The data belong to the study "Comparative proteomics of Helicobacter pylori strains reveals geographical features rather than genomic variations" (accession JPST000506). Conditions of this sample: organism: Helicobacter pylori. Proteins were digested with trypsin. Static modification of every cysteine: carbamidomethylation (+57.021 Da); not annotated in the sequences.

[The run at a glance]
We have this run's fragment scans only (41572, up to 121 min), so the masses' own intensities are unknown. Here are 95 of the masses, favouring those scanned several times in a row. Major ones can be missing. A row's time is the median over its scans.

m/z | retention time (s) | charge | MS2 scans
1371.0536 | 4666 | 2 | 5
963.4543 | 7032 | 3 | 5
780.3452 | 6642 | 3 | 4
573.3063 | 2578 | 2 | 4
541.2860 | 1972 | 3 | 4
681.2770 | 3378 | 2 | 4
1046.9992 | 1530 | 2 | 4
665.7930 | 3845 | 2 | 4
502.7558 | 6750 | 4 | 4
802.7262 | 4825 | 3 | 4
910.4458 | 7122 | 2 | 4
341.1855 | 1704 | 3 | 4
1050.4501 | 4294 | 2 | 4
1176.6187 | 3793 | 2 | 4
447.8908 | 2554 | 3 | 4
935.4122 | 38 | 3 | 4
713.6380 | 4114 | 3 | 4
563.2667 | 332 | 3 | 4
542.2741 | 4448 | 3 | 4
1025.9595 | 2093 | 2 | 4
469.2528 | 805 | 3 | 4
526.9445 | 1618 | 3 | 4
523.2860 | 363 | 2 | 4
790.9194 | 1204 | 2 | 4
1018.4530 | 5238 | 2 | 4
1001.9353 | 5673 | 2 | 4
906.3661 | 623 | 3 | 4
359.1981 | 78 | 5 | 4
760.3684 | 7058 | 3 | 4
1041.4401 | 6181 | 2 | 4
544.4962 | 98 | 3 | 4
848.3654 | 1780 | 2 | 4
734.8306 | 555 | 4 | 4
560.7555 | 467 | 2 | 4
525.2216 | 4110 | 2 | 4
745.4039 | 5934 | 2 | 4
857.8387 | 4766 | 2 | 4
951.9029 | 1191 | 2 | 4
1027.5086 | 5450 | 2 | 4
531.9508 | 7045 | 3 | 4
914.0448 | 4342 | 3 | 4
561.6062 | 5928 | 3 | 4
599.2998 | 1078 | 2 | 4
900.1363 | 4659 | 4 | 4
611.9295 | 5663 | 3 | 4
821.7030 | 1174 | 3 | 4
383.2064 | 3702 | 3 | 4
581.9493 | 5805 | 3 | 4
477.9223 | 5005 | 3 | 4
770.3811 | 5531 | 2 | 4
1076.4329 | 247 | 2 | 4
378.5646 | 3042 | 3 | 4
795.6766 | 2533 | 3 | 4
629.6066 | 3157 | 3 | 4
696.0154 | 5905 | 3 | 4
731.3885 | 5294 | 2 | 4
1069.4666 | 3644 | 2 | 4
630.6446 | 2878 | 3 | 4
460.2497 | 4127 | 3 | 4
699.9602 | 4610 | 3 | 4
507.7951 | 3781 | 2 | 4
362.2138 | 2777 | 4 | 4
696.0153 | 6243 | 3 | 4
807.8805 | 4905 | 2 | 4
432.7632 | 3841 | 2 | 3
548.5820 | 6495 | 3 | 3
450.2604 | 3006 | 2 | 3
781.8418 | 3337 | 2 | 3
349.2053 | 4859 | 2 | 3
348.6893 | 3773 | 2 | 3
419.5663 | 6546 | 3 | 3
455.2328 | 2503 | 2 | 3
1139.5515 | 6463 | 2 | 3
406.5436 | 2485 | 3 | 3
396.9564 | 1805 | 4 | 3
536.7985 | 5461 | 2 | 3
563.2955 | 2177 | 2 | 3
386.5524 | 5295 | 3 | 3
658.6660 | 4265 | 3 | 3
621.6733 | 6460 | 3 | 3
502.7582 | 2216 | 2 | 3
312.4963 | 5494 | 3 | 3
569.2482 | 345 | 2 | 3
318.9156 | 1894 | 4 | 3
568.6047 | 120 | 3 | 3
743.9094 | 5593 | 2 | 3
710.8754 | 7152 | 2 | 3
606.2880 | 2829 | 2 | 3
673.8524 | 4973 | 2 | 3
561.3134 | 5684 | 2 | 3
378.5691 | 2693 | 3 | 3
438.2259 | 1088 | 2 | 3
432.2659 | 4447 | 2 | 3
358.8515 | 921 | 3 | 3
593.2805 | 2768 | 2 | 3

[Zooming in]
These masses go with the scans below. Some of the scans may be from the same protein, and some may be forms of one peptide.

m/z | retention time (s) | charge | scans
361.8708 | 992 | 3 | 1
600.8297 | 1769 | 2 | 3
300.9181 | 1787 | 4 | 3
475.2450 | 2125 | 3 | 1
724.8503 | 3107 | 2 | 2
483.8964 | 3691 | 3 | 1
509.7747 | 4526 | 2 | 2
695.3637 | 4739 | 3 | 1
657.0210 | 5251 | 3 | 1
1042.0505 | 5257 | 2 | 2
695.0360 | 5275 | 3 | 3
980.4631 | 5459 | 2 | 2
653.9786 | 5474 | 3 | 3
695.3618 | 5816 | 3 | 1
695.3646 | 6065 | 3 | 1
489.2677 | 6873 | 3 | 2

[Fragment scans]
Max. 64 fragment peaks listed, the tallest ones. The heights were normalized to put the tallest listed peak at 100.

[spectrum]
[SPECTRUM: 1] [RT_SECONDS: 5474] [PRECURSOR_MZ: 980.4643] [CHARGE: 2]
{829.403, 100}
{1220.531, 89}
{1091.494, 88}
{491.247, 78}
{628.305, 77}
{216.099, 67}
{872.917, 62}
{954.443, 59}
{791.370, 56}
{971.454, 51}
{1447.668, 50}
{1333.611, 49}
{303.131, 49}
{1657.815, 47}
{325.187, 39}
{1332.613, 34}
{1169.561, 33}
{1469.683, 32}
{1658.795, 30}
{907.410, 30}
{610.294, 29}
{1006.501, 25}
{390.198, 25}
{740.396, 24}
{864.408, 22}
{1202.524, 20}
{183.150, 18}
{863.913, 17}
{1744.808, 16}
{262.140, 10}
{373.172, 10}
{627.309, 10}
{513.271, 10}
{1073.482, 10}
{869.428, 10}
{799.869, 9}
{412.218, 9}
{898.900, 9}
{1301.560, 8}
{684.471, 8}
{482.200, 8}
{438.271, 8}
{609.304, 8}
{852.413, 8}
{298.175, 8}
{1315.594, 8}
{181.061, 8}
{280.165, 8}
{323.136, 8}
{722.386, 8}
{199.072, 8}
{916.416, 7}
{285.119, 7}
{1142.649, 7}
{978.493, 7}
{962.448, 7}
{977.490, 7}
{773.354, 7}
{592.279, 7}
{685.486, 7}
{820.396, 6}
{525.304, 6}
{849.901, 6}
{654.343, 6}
Matched peaks: 262.140 is y2, 390.198 is y3, 491.247 is y4, 628.305 is y5, 791.370 is y6, 954.443 is y7, 1091.494 is y8, 1220.531 is y9, 1333.611 is y10, 1447.668 is y11, 1657.815 is y13, 829.403 is y13^2+, 1744.808 is y14, 872.917 is y14^2+, 216.099 is b2, 303.131 is b3, 513.271 is b5, 627.309 is b6, 740.396 is b7, 869.428 is b8, 1006.501 is b9, 1169.561 is b10, 1332.613 is b11, 1469.683 is b12, 849.901 is b14^2+, 907.410 is b15^2+, 373.172 is y3-NH3, 773.354 is y6-H2O, 1073.482 is y8-H2O, 1202.524 is y9-H2O, 820.396 is y13-H2O^2+, 863.913 is y14-H2O^2+, 864.408 is y14-NH3^2+, 199.072 is b2-NH3, 285.119 is b3-H2O, 609.304 is b6-H2O, 610.294 is b6-NH3, 722.386 is b7-H2O, 852.413 is b8-NH3, 1315.594 is b11-NH3, 898.900 is b15-NH3^2+, 971.454 is precursor-H2O^2+, 280.165 is int SPI-H2O, 298.175 is int SPI, 325.187 is int PIN, 412.218 is int SPIN, 438.271 is int PINI, 482.200 is int HTQD
Shortlist:
* SQSPINIEHYYHTQDK, confident, 99%
Protein: carbonic anhydrase (cah, A0AAD1G3M6)

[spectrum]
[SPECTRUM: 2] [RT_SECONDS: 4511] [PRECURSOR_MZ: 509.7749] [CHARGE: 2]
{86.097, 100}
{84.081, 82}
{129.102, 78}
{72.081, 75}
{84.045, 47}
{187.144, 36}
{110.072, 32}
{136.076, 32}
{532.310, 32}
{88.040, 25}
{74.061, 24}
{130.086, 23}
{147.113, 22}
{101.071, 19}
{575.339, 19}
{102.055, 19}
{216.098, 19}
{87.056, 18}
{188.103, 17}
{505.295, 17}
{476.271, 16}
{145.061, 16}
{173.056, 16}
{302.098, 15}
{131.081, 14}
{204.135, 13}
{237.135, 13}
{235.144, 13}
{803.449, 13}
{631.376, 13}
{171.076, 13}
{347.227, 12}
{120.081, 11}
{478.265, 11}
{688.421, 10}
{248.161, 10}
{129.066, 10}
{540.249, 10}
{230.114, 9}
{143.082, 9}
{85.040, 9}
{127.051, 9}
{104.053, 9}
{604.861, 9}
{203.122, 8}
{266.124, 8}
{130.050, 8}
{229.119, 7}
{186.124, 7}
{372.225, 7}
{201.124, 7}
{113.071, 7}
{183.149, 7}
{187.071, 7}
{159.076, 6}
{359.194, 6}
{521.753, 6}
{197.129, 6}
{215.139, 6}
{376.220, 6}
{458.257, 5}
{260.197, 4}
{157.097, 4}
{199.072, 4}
Matched peaks: 147.113 is y1, 260.197 is y2, 347.227 is y3, 476.271 is y4, 575.339 is y5, 688.421 is y6, 803.449 is y7, 216.098 is b2, 129.102 is y1-H2O, 130.086 is y1-NH3, 458.257 is y4-H2O, 199.072 is b2-NH3, 87.056 is a1, 188.103 is a2, 72.081 is imm(V), 74.061 is imm(T), 84.045 is imm(E-H2O), 84.081 is imm(K-NH3), 86.097 is imm(L/I), 88.040 is imm(D), 102.055 is imm(E)
Shortlist:
* NTDLVESLK, confident, 99%
Protein: Cag pathogenicity island protein 11 (cag11, A0A2Z5VDE9)

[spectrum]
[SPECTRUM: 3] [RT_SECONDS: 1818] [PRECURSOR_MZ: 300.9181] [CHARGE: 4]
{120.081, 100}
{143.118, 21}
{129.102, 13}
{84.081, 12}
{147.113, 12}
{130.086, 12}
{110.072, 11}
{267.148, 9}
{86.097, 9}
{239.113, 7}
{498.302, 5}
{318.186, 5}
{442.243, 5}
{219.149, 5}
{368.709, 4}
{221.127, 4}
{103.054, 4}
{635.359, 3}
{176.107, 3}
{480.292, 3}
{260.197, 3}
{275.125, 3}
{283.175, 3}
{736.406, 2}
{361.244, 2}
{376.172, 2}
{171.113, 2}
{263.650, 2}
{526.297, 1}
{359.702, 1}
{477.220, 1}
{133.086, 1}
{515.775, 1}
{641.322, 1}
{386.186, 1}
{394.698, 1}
Matched peaks: 147.113 is y1, 260.197 is y2, 361.244 is y3, 498.302 is y4, 635.359 is y5, 736.406 is y6, 368.709 is y6^2+, 442.243 is y7^2+, 515.775 is y8^2+, 171.113 is b2, 318.186 is b3, 129.102 is y1-H2O, 130.086 is y1-NH3, 480.292 is y4-H2O, 359.702 is y6-H2O^2+, 143.118 is a2, 239.113 is int TH, 275.125 is int HH, 376.172 is int THH, 477.220 is int THHT, 84.081 is imm(K-NH3), 86.097 is imm(L/I), 110.072 is imm(H), 120.081 is imm(F)
Shortlist:
* AVFFTHHTLK, confident, 99%
Protein: carbonic anhydrase (cah, A0AAD1G3M6)

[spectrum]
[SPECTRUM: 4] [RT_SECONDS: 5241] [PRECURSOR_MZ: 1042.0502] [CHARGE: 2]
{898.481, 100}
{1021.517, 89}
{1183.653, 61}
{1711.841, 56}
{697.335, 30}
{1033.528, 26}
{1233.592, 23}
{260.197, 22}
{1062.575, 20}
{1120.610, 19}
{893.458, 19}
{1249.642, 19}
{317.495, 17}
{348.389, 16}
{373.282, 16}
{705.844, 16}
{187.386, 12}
Matched peaks: 260.197 is y2, 373.282 is y3, 1062.575 is y9, 697.335 is b6, 893.458 is b8, 1021.517 is b9, 1233.592 is b11, 1033.528 is precursor-NH3^2+
Shortlist:
* NSPNQRPVQPDYNTVIIK, probable, 90%
Protein: carbonic anhydrase (cah, A0AAD1G3M6)

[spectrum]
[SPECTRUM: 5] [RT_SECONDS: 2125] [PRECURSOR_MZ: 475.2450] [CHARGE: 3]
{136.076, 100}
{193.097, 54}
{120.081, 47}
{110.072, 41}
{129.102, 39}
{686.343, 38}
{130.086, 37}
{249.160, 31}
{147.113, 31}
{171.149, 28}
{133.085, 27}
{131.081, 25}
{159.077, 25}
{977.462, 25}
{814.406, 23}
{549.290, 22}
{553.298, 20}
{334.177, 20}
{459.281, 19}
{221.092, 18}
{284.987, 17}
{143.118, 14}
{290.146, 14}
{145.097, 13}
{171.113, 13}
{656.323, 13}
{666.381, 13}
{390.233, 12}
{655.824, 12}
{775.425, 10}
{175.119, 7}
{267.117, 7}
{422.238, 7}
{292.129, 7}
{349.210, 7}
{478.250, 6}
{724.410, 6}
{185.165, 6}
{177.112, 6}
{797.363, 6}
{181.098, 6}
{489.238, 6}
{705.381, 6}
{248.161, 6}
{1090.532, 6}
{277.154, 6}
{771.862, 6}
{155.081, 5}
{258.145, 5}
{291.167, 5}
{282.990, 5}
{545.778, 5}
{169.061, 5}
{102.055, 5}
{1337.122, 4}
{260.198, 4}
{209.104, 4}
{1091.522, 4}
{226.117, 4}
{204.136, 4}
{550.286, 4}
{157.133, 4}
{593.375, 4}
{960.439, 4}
Matched peaks: 147.113 is y1, 248.161 is y2, 349.210 is y3, 478.250 is y4, 549.290 is y5, 686.343 is y6, 814.406 is y7, 977.462 is y8, 489.238 is y8^2+, 1090.532 is y9, 545.778 is y9^2+, 655.824 is y11^2+, 171.113 is b2, 334.177 is b3, 129.102 is y1-H2O, 130.086 is y1-NH3, 960.439 is y8-NH3, 143.118 is a2, 193.097 is int GY-CO, 209.104 is int HA, 221.092 is int GY, 249.160 is int YL-CO, 277.154 is int YL, 292.129 is int YQ, 102.055 is imm(E), 110.072 is imm(H), 136.076 is imm(Y), 656.323 is y11^2+ isotope
Shortlist:
* IGYLYQHAETTK, confident, 99%
Protein: Outer membrane protein (BB413_05705, A0A2A6XG98)

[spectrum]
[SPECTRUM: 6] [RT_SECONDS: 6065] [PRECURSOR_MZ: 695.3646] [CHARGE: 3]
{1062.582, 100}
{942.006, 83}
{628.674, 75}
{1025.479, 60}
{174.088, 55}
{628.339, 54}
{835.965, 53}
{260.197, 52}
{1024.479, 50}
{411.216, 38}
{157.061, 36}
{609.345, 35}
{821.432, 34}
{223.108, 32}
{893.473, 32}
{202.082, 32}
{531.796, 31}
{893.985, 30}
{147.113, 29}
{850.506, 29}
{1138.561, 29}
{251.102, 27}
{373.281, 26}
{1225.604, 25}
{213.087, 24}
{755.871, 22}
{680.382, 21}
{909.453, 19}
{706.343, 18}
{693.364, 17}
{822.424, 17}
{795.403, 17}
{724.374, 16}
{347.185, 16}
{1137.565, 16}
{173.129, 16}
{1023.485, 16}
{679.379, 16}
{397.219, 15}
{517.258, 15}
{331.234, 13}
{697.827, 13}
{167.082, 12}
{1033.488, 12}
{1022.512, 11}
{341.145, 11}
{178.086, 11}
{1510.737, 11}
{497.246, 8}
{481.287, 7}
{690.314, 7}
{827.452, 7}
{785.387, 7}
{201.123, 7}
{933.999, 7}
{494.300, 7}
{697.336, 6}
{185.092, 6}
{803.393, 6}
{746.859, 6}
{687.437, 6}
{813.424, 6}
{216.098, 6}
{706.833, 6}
Relative to scan 4, this peptide measures about 0.99 Da heavier. The peaks in common include that scan's y2, y3 and y9.
Matched peaks: 147.113 is y1, 260.197 is y2, 373.281 is y3, 687.437 is y6, 850.506 is y7, 1062.582 is y9, 531.796 is y9^2+, 835.965 is y14^2+, 893.473 is y15^2+, 942.006 is y16^2+, 628.339 is y16^3+, 202.082 is b2, 827.452 is y14-NH3^2+, 174.088 is a2, 341.145 is int PN[Deamidated]Q, 481.287 is int QRPV, 497.246 is int PN[Deamidated]QR, 690.314 is int PDYNTV, 693.364 is int PN[Deamidated]QRPV, 628.674 is y16^3+ isotope
Shortlist:
* NSPN[Deamidated]QRPVQPDYNTVIIK, likely, 80%
* NSPNQRPVQ[Deamidated]PDYNTVIIK, unlikely, 15%
Too few site-determining ions to place the modification firmly.
Protein: carbonic anhydrase (cah, A0AAD1G3M6)

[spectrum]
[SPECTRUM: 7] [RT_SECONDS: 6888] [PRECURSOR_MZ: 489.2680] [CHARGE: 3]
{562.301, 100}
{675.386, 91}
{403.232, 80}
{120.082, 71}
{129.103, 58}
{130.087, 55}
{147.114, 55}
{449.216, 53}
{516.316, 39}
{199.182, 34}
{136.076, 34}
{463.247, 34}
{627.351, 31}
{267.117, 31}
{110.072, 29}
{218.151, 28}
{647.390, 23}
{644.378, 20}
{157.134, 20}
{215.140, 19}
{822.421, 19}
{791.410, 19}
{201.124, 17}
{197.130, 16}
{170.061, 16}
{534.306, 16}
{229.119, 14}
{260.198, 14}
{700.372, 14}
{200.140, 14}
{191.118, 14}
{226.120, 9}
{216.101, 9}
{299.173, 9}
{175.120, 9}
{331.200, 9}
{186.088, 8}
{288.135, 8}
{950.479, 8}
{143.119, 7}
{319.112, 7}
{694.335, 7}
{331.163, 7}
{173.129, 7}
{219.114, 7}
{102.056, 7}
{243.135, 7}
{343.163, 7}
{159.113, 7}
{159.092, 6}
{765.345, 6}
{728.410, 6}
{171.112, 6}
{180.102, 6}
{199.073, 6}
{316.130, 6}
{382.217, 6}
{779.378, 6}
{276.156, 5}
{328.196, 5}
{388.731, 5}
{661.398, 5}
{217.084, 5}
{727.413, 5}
Matched peaks: 147.114 is y1, 218.151 is y2, 403.232 is y4, 516.316 is y5, 644.378 is y6, 791.410 is y7, 449.216 is b3, 562.301 is b4, 675.386 is b5, 822.421 is b6, 950.479 is b7, 129.103 is y1-H2O, 130.087 is y1-NH3, 200.140 is y2-H2O, 201.124 is y2-NH3, 627.351 is y6-NH3, 727.413 is y7-CH4SO, 534.306 is a4, 647.390 is a5, 143.119 is int IG-CO, 171.112 is int IG, 186.088 is int GQ, 215.140 is int EL-CO, 243.135 is int EL, 299.173 is int QIG, 102.056 is imm(E), 136.076 is imm(Y)
Shortlist:
* RYELLM[Oxidation]QIGQAK, confident, 99%
Protein: Cag pathogenicity island protein 11 (cag11, A0A2Z5VDE9)

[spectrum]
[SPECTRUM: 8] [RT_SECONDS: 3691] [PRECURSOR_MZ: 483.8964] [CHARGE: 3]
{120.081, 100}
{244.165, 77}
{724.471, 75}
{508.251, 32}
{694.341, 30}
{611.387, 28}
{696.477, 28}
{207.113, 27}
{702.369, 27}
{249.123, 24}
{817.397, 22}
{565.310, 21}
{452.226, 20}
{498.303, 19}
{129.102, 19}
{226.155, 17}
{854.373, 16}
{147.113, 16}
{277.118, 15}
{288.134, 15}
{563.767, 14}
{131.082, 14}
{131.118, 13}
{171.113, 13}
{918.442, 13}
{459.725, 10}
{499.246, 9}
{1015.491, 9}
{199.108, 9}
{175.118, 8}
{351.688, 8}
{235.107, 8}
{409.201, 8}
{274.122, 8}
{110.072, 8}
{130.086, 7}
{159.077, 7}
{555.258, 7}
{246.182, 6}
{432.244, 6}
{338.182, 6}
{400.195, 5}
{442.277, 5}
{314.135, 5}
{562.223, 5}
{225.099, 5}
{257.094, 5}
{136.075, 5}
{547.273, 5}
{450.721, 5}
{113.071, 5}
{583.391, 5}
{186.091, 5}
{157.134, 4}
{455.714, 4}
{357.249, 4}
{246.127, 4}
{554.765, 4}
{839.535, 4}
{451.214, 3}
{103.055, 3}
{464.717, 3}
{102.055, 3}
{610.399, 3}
Matched peaks: 175.118 is y1, 338.182 is y2, 452.226 is y3, 565.310 is y4, 702.369 is y5, 351.688 is y5^2+, 817.397 is y6, 409.201 is y6^2+, 918.442 is y7, 459.725 is y7^2+, 1015.491 is y8, 508.251 is y8^2+, 159.077 is b2, 450.721 is y7-H2O^2+, 451.214 is y7-NH3^2+, 499.246 is y8-H2O^2+, 563.767 is y9-H2O^2+, 288.134 is b3-H2O, 131.082 is a2, 314.135 is int PTN[Deamidated], 102.055 is imm(E), 110.072 is imm(H), 120.081 is imm(F), 136.075 is imm(Y)
Shortlist:
* ASFEPTN[Deamidated]HINYR, confident, 99%
Protein: carbonic anhydrase (cah, A0AAD1G3M6)

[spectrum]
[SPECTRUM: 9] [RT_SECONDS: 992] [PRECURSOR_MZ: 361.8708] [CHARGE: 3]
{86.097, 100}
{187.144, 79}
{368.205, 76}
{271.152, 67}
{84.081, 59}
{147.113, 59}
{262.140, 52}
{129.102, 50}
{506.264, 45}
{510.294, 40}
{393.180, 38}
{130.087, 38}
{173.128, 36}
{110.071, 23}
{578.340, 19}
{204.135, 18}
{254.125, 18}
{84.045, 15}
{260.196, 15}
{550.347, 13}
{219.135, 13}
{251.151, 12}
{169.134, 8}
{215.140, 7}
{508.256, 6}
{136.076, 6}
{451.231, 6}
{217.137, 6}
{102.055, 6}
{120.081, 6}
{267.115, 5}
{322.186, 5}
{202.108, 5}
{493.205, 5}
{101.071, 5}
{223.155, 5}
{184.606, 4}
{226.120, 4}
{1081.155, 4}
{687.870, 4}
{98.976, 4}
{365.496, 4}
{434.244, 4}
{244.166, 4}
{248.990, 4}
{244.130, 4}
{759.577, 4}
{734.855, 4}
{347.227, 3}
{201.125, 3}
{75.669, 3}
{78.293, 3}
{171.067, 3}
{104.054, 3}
Matched peaks: 147.113 is y1, 262.140 is y2, 393.180 is y3, 506.264 is y4, 271.152 is b2, 368.205 is b3, 184.606 is b3^2+, 578.340 is b5, 129.102 is y1-H2O, 130.087 is y1-NH3, 244.130 is y2-H2O, 254.125 is b2-NH3, 550.347 is a5, 84.081 is imm(K-NH3), 86.097 is imm(L/I), 104.054 is imm(M)
Shortlist:
* NRPPILMDK, likely, 70%
* NRPPLLMDK, unlikely, 30%
Leucine and isoleucine cannot be told apart here.
Protein: Outer membrane protein (BB413_05705, A0A2A6XG98)

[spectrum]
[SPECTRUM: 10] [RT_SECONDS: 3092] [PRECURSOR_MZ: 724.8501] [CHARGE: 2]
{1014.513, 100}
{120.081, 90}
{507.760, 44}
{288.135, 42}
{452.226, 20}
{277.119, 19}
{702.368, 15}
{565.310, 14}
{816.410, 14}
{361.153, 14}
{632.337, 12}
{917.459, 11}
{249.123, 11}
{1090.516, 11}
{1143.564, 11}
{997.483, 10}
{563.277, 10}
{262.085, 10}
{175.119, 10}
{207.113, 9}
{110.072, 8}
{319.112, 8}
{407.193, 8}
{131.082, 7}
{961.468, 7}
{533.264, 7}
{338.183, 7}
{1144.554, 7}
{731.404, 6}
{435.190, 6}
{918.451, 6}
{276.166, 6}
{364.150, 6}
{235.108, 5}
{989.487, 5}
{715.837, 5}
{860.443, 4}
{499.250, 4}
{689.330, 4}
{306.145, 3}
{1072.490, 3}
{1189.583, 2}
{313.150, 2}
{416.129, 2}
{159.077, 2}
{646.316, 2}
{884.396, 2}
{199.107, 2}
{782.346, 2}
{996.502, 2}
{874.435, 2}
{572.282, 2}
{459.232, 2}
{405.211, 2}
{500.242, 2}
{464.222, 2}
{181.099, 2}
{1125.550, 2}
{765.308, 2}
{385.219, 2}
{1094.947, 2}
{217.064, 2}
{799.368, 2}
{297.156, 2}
Compared with scan 8, this peptide measures about 0.98 Da lighter. Shared peaks include that scan's b2, y1, y2, y3, y4 and y5. Shifted by that mass, divided by the ion's charge: that scan's y6 to 816.410, y7 to 917.459, y7^2+ to 459.232, y8 to 1014.513, y8^2+ to 507.760.
Matched peaks: 175.119 is y1, 338.183 is y2, 452.226 is y3, 565.310 is y4, 702.368 is y5, 816.410 is y6, 917.459 is y7, 459.232 is y7^2+, 1014.513 is y8, 507.760 is y8^2+, 1143.564 is y9, 572.282 is y9^2+, 689.330 is y11^2+, 159.077 is b2, 306.145 is b3, 435.190 is b4, 884.396 is b8, 997.483 is b9, 996.502 is y8-H2O, 1125.550 is y9-H2O, 563.277 is y9-H2O^2+, 288.135 is b3-H2O, 131.082 is a2, 407.193 is a4, 181.099 is int PT-H2O, 199.107 is int PT, 207.113 is int SF-CO, 235.108 is int SF, 249.123 is int FE-CO, 277.119 is int FE, 313.150 is int PTN, 364.150 is int SFE, 110.072 is imm(H), 120.081 is imm(F)
Shortlist:
* ASFEPTNHINYR, confident, 99%
Protein: carbonic anhydrase (cah, A0AAD1G3M6)
Likely also present: M[Oxidation]NVESFNLDHTK, 2+, precursor 725.84. Ions: 262.085 is b2, 361.153 is b3, 385.219 is y3, 961.468 is y8, 1090.516 is y9, 1189.583 is y10

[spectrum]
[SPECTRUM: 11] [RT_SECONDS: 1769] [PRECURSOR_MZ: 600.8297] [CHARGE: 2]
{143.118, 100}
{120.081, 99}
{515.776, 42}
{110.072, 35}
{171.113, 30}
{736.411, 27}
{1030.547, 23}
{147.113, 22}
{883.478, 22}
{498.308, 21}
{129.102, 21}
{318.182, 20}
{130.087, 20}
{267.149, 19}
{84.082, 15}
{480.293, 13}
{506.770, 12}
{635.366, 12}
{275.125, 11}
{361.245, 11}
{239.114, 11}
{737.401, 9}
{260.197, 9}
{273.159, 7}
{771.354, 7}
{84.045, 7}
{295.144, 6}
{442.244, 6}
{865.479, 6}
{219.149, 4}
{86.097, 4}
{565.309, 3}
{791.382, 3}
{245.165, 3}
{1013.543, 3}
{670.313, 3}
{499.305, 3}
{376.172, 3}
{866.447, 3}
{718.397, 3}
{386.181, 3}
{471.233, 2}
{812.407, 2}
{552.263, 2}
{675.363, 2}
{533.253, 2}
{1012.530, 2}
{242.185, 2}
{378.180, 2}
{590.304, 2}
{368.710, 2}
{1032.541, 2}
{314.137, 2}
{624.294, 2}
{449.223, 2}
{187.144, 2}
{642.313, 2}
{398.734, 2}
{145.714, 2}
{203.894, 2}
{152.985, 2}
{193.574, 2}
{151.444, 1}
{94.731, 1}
The same neutral mass as scan 3, in a different charge state. Shared peaks include that scan's y2, y3, y4, y5, y6, y6^2+, y7^2+ and y8^2+.
Matched peaks: 147.113 is y1, 260.197 is y2, 361.245 is y3, 498.308 is y4, 635.366 is y5, 736.411 is y6, 368.710 is y6^2+, 883.478 is y7, 442.244 is y7^2+, 1030.547 is y8, 515.776 is y8^2+, 565.309 is y9^2+, 171.113 is b2, 318.182 is b3, 471.233 is b8^2+, 129.102 is y1-H2O, 130.087 is y1-NH3, 242.185 is y2-H2O, 480.293 is y4-H2O, 718.397 is y6-H2O, 866.447 is y7-NH3, 1012.530 is y8-H2O, 506.770 is y8-H2O^2+, 143.118 is a2, 239.114 is int TH, 267.149 is int FF-CO, 275.125 is int HH, 295.144 is int FF, 376.172 is int THH, 386.181 is int FTH, 533.253 is int FFTH, 84.082 is imm(K-NH3), 86.097 is imm(L/I), 110.072 is imm(H), 120.081 is imm(F)
Shortlist:
* AVFFTHHTLK, confident, 99%
Protein: carbonic anhydrase (cah, A0AAD1G3M6)

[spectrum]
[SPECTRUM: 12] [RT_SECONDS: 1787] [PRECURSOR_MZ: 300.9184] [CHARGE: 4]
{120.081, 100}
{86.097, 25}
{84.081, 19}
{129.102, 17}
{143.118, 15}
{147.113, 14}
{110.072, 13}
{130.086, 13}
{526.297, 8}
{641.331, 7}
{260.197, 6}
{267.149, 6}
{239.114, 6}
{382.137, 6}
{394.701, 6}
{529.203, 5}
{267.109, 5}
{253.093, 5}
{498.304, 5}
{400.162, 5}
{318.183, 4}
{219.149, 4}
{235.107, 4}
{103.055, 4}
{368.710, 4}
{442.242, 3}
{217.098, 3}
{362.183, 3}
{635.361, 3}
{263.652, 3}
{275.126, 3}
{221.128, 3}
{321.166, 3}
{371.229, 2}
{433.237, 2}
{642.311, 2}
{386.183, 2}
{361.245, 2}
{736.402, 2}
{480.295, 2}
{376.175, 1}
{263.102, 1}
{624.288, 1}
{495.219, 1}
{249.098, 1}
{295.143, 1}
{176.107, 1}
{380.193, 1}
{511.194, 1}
The same neutral mass as scan 11, at another charge and at about the same time. Shared peaks include that scan's y1, y2, y3, y4, y5, y6, y6^2+ and y7^2+.
Matched peaks: 147.113 is y1, 260.197 is y2, 361.245 is y3, 498.304 is y4, 635.361 is y5, 736.402 is y6, 368.710 is y6^2+, 442.242 is y7^2+, 318.183 is b3, 129.102 is y1-H2O, 130.086 is y1-NH3, 480.295 is y4-H2O, 433.237 is y7-H2O^2+, 143.118 is a2, 239.114 is int TH, 267.149 is int FF-CO, 275.126 is int HH, 295.143 is int FF, 376.175 is int THH, 386.183 is int FTH, 84.081 is imm(K-NH3), 86.097 is imm(L/I), 110.072 is imm(H), 120.081 is imm(F)
Shortlist:
* AVFFTHHTLK, confident, 99%
Protein: carbonic anhydrase (cah, A0AAD1G3M6)

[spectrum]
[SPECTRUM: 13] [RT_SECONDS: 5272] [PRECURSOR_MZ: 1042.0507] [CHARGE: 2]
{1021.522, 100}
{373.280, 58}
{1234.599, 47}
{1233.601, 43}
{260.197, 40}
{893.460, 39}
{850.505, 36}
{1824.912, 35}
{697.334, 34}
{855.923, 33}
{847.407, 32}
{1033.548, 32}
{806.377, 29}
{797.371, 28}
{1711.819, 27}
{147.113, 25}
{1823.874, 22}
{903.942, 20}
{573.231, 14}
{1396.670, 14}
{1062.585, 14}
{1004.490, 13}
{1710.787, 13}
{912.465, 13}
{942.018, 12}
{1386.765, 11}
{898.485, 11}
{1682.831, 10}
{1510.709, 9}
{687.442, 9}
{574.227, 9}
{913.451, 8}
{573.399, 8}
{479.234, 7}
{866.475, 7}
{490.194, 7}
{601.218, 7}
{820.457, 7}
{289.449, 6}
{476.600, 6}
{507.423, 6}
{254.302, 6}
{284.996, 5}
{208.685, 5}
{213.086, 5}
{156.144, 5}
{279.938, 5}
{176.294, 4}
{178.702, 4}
Same precursor as scan 4. Shared peaks include scan 4's b6, b8, b9, b11, y2, y3 and y9.
Matched peaks: 147.113 is y1, 260.197 is y2, 373.280 is y3, 573.399 is y5, 687.442 is y6, 850.505 is y7, 1062.585 is y9, 1386.765 is y12, 697.334 is b6, 893.460 is b8, 1021.522 is b9, 1233.601 is b11, 1396.670 is b12, 1510.709 is b13, 806.377 is b14^2+, 855.923 is b15^2+, 912.465 is b16^2+, 1004.490 is b9-NH3, 797.371 is b14-H2O^2+, 847.407 is b15-NH3^2+, 903.942 is b16-NH3^2+, 1033.548 is precursor-NH3^2+, 213.086 is int PD, 490.194 is int PDYN, 1234.599 is b11 isotope
Shortlist:
* NSPNQRPVQPDYNTVIIK, confident, 99%
Protein: carbonic anhydrase (cah, A0AAD1G3M6)

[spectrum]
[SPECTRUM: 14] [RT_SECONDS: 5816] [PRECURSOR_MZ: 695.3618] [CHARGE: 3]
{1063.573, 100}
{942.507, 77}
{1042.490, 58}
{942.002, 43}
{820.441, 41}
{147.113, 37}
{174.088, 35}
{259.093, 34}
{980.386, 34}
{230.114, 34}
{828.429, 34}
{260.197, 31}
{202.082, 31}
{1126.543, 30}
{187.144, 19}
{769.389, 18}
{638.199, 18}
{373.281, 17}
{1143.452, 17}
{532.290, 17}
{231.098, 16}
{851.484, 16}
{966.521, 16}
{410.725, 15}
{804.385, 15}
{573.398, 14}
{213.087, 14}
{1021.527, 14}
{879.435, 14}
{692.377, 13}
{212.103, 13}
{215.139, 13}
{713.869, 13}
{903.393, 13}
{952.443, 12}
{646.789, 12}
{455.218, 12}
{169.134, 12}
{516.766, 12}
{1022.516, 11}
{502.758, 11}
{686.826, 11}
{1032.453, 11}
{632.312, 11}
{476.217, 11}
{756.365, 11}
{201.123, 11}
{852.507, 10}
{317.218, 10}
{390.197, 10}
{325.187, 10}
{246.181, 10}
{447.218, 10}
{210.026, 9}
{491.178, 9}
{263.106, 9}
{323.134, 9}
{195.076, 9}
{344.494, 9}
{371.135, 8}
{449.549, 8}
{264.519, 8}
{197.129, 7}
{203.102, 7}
Compared with scan 13, the neutral mass is about 0.98 Da heavier. Shared peaks include scan 13's b9, y1, y2, y3 and y5. Shifted by that mass: scan 13's y7 to 851.484, y9 to 1063.573.
Matched peaks: 147.113 is y1, 260.197 is y2, 373.281 is y3, 187.144 is y3^2+, 573.398 is y5, 851.484 is y7, 966.521 is y8, 1063.573 is y9, 532.290 is y9^2+, 942.002 is y16^2+, 202.082 is b2, 1021.527 is b9, 502.758 is b9-NH3^2+, 174.088 is a2, 325.187 is int PVQ, 491.178 is int PDYN[Deamidated], 942.507 is y16^2+ isotope
Shortlist:
* NSPNQRPVQPDYN[Deamidated]TVIIK, probable, 85%
* something else, unlikely, 15%
Protein: carbonic anhydrase (cah, A0AAD1G3M6)

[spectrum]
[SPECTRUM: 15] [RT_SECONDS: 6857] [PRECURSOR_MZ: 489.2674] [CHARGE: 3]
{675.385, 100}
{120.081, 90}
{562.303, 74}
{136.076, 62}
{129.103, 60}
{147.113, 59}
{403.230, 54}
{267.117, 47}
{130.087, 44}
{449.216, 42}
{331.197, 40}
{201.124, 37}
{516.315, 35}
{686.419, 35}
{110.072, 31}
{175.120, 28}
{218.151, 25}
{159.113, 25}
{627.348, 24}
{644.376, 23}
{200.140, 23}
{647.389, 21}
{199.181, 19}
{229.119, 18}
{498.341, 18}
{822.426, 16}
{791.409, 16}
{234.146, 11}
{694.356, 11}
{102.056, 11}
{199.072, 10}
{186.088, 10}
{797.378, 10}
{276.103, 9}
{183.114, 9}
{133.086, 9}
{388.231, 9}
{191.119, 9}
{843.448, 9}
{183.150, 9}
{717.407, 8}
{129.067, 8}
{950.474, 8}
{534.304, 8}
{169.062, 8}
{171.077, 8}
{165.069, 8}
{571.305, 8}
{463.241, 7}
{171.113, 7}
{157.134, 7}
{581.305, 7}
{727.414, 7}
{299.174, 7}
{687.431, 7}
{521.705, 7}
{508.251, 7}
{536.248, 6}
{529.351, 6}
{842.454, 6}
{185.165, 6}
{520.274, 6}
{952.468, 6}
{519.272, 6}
Same precursor as scan 7. Shared peaks include that scan's b6, b7, y1, y2, y4, y5, y6 and y7.
Matched peaks: 147.113 is y1, 218.151 is y2, 403.230 is y4, 516.315 is y5, 644.376 is y6, 791.409 is y7, 449.216 is b3, 562.303 is b4, 675.385 is b5, 822.426 is b6, 950.474 is b7, 129.103 is y1-H2O, 130.087 is y1-NH3, 200.140 is y2-H2O, 201.124 is y2-NH3, 627.348 is y6-NH3, 727.414 is y7-CH4SO, 534.304 is a4, 647.389 is a5, 171.113 is int IG, 186.088 is int GQ, 276.103 is int M[Oxidation]Q, 299.174 is int QIG, 102.056 is imm(E), 136.076 is imm(Y)
Shortlist:
* RYELLM[Oxidation]QIGQAK, confident, 99%
Protein: Cag pathogenicity island protein 11 (cag11, A0A2Z5VDE9)

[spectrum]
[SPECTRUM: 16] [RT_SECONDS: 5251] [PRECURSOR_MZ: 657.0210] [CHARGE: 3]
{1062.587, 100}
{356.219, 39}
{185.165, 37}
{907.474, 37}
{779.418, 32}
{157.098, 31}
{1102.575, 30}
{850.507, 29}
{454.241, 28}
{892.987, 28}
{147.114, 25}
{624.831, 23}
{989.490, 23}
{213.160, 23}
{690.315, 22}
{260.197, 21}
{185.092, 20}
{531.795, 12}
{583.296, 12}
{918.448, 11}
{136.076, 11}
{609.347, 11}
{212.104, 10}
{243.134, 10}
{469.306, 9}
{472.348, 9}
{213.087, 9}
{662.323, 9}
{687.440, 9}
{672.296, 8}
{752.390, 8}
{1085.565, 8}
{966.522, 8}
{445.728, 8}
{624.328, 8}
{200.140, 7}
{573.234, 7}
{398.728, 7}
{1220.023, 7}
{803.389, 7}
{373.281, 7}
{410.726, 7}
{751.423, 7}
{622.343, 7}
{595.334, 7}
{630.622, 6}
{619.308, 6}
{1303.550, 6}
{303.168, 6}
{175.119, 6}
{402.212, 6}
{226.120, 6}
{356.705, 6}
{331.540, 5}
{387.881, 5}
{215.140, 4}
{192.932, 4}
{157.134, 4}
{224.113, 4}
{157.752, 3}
Compared with scan 4, the neutral mass is about 114.04 Da lighter. Shared peaks include scan 4's y2, y3 and y9. Moved by the same mass: scan 4's b6 to 583.296 (b5 here), b8 to 779.418 (b7 here), b9 to 907.474 (b8 here).
Matched peaks: 147.114 is y1, 260.197 is y2, 373.281 is y3, 472.348 is y4, 687.440 is y6, 850.507 is y7, 1062.587 is y9, 531.795 is y9^2+, 892.987 is y15^2+, 185.092 is b2, 583.296 is b5, 779.418 is b7, 907.474 is b8, 454.241 is b8^2+, 445.728 is b8-NH3^2+, 690.315 is b12-NH3^2+, 157.098 is a2, 751.423 is a7, 185.165 is int VI-CO, 212.104 is int PN, 213.087 is int PD, 213.160 is int VI, 226.120 is int QP, 136.076 is imm(Y)
Shortlist:
* SPNQRPVQPDYNTVIIK, confident, 99%
Protein: carbonic anhydrase (cah, A0AAD1G3M6)

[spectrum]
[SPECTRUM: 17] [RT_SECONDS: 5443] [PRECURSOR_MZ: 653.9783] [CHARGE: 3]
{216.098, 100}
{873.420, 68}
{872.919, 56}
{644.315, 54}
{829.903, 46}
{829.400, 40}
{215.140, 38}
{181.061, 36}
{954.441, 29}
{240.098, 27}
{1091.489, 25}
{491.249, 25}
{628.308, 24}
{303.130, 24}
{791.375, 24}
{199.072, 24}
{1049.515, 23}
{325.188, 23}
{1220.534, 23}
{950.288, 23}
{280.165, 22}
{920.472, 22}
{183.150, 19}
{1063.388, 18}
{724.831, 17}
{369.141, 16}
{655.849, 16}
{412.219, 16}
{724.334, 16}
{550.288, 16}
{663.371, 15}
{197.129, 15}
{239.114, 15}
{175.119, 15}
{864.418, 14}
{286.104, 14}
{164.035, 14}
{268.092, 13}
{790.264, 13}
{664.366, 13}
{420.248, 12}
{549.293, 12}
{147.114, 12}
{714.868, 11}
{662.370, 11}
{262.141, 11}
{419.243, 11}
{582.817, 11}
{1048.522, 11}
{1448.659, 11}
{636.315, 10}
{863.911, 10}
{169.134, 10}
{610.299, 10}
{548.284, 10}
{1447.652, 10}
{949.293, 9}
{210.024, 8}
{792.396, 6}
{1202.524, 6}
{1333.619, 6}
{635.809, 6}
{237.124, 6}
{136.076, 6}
The same neutral mass as scan 1, at another charge. The peaks in common include scan 1's y6, y7, y8, y9, y10, y11, y13^2+ and y14^2+.
Matched peaks: 147.114 is y1, 262.141 is y2, 491.249 is y4, 628.308 is y5, 791.375 is y6, 954.441 is y7, 1091.489 is y8, 1220.534 is y9, 1333.619 is y10, 1447.652 is y11, 724.334 is y11^2+, 829.400 is y13^2+, 872.919 is y14^2+, 216.098 is b2, 303.130 is b3, 237.124 is y4-H2O^2+, 610.299 is y5-H2O, 1202.524 is y9-H2O, 863.911 is y14-H2O^2+, 864.418 is y14-NH3^2+, 199.072 is b2-NH3, 286.104 is b3-NH3, 239.114 is int HT, 325.188 is int PIN, 412.219 is int SPIN, 136.076 is imm(Y), 724.831 is y11^2+ isotope, 829.903 is y13^2+ isotope, 873.420 is y14^2+ isotope, 1448.659 is y11 isotope
Shortlist:
* SQSPINIEHYYHTQDK, confident, 99%
Protein: carbonic anhydrase (cah, A0AAD1G3M6)

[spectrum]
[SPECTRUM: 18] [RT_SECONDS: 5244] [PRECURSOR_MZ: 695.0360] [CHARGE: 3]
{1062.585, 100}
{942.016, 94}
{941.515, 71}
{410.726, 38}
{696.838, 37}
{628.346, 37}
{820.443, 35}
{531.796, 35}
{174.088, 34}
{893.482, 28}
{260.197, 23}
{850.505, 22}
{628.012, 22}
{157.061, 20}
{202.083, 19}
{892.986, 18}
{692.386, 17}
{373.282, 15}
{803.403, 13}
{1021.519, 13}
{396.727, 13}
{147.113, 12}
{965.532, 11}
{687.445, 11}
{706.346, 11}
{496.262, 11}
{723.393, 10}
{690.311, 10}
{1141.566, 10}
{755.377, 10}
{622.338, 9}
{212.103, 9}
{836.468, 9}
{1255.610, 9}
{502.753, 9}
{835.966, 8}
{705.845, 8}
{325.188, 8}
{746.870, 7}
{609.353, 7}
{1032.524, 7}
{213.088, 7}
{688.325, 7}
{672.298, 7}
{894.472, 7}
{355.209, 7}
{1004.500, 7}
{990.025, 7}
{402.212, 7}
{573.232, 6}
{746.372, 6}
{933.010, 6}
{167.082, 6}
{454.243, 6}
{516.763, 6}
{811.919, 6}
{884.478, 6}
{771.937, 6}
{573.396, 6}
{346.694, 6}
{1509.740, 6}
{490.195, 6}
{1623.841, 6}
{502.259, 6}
The same neutral mass as scan 4, in a different charge state and at about the same time. Shared peaks include scan 4's b9, y2, y3 and y9.
Matched peaks: 147.113 is y1, 260.197 is y2, 373.282 is y3, 573.396 is y5, 687.445 is y6, 850.505 is y7, 965.532 is y8, 1062.585 is y9, 531.796 is y9^2+, 771.937 is y13^2+, 835.966 is y14^2+, 892.986 is y15^2+, 941.515 is y16^2+, 628.012 is y16^3+, 202.083 is b2, 1021.519 is b9, 884.478 is y15-NH3^2+, 1004.500 is b9-NH3, 502.259 is b9-H2O^2+, 502.753 is b9-NH3^2+, 174.088 is a2, 212.103 is int PN, 213.088 is int PD, 325.188 is int PVQ, 490.195 is int PDYN, 496.262 is int PNQR, 690.311 is int PDYNTV, 692.386 is int PNQRPV, 628.346 is y16^3+ isotope, 836.468 is y14^2+ isotope, 893.482 is y15^2+ isotope, 942.016 is y16^2+ isotope
Shortlist:
* NSPNQRPVQPDYNTVIIK, confident, 99%
Protein: carbonic anhydrase (cah, A0AAD1G3M6)

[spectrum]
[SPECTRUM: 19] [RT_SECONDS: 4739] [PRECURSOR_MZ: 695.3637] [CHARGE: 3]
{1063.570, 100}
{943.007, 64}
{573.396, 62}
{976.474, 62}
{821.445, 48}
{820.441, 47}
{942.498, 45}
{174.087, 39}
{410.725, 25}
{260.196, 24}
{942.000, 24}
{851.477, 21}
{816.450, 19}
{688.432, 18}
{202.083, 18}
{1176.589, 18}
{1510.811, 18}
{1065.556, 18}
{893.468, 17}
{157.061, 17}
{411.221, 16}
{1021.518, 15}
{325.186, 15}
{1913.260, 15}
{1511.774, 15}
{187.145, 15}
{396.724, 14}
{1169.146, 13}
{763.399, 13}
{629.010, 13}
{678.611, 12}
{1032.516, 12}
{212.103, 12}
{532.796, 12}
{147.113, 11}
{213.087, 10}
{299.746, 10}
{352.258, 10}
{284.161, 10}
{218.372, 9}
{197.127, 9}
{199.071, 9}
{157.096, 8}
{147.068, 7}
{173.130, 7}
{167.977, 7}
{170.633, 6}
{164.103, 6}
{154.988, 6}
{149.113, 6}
Same precursor as scan 14, but 18 min earlier. Recurring here: that scan's b9, y1, y2, y3^2+, y5, y7, y9 and y16^2+.
Matched peaks: 147.113 is y1, 260.196 is y2, 187.145 is y3^2+, 573.396 is y5, 688.432 is y6, 851.477 is y7, 1063.570 is y9, 942.000 is y16^2+, 202.083 is b2, 893.468 is b8, 1021.518 is b9, 174.087 is a2, 325.186 is int PVQ, 942.498 is y16^2+ isotope, 943.007 is y16^2+ 2nd isotope
Shortlist:
* NSPNQRPVQPDYN[Deamidated]TVIIK, confident, 98%
Protein: carbonic anhydrase (cah, A0AAD1G3M6)

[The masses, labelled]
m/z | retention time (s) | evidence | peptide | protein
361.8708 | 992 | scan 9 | NRPPILMDK (I or L uncertain) | Outer membrane protein (A0A2A6XG98)
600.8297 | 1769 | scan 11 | AVFFTHHTLK | cah
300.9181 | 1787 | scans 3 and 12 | AVFFTHHTLK | cah
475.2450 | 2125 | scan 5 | IGYLYQHAETTK | Outer membrane protein (A0A2A6XG98)
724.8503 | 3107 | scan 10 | ASFEPTNHINYR | cah
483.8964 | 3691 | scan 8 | ASFEPTN[Deamidated]HINYR | cah
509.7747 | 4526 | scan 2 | NTDLVESLK | cag11
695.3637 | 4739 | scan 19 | NSPNQRPVQPDYN[Deamidated]TVIIK | cah
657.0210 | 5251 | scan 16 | SPNQRPVQPDYNTVIIK | cah
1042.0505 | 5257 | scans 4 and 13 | NSPNQRPVQPDYNTVIIK | cah
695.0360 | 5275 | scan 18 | NSPNQRPVQPDYNTVIIK | cah
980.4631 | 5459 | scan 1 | SQSPINIEHYYHTQDK | cah
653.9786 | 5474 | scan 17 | SQSPINIEHYYHTQDK | cah
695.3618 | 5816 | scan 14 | NSPNQRPVQPDYN[Deamidated]TVIIK | cah
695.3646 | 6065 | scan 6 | NSPN[Deamidated]QRPVQPDYNTVIIK (site uncertain) | cah
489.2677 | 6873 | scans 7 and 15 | RYELLM[Oxidation]QIGQAK | cag11

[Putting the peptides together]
- Scans 1, 3, 4, 6, 8, 10, 11, 12, 13, 14, 16, 17, 18 and 19: 5 peptides of carbonic anhydrase (cah, A0AAD1G3M6). These scans cover residues 50-65, 79-100 and 224-241 of its 247 residues.
- Scans 2, 7 and 15: 2 peptides of Cag pathogenicity island protein 11 (cag11, A0A2Z5VDE9). These scans cover residues 69-80 and 125-133 of its 218 residues.
- Scans 5 and 9: 2 peptides of Outer membrane protein (BB413_05705, A0A2A6XG98). These scans cover residues 40-51 and 59-67 of its 205 residues.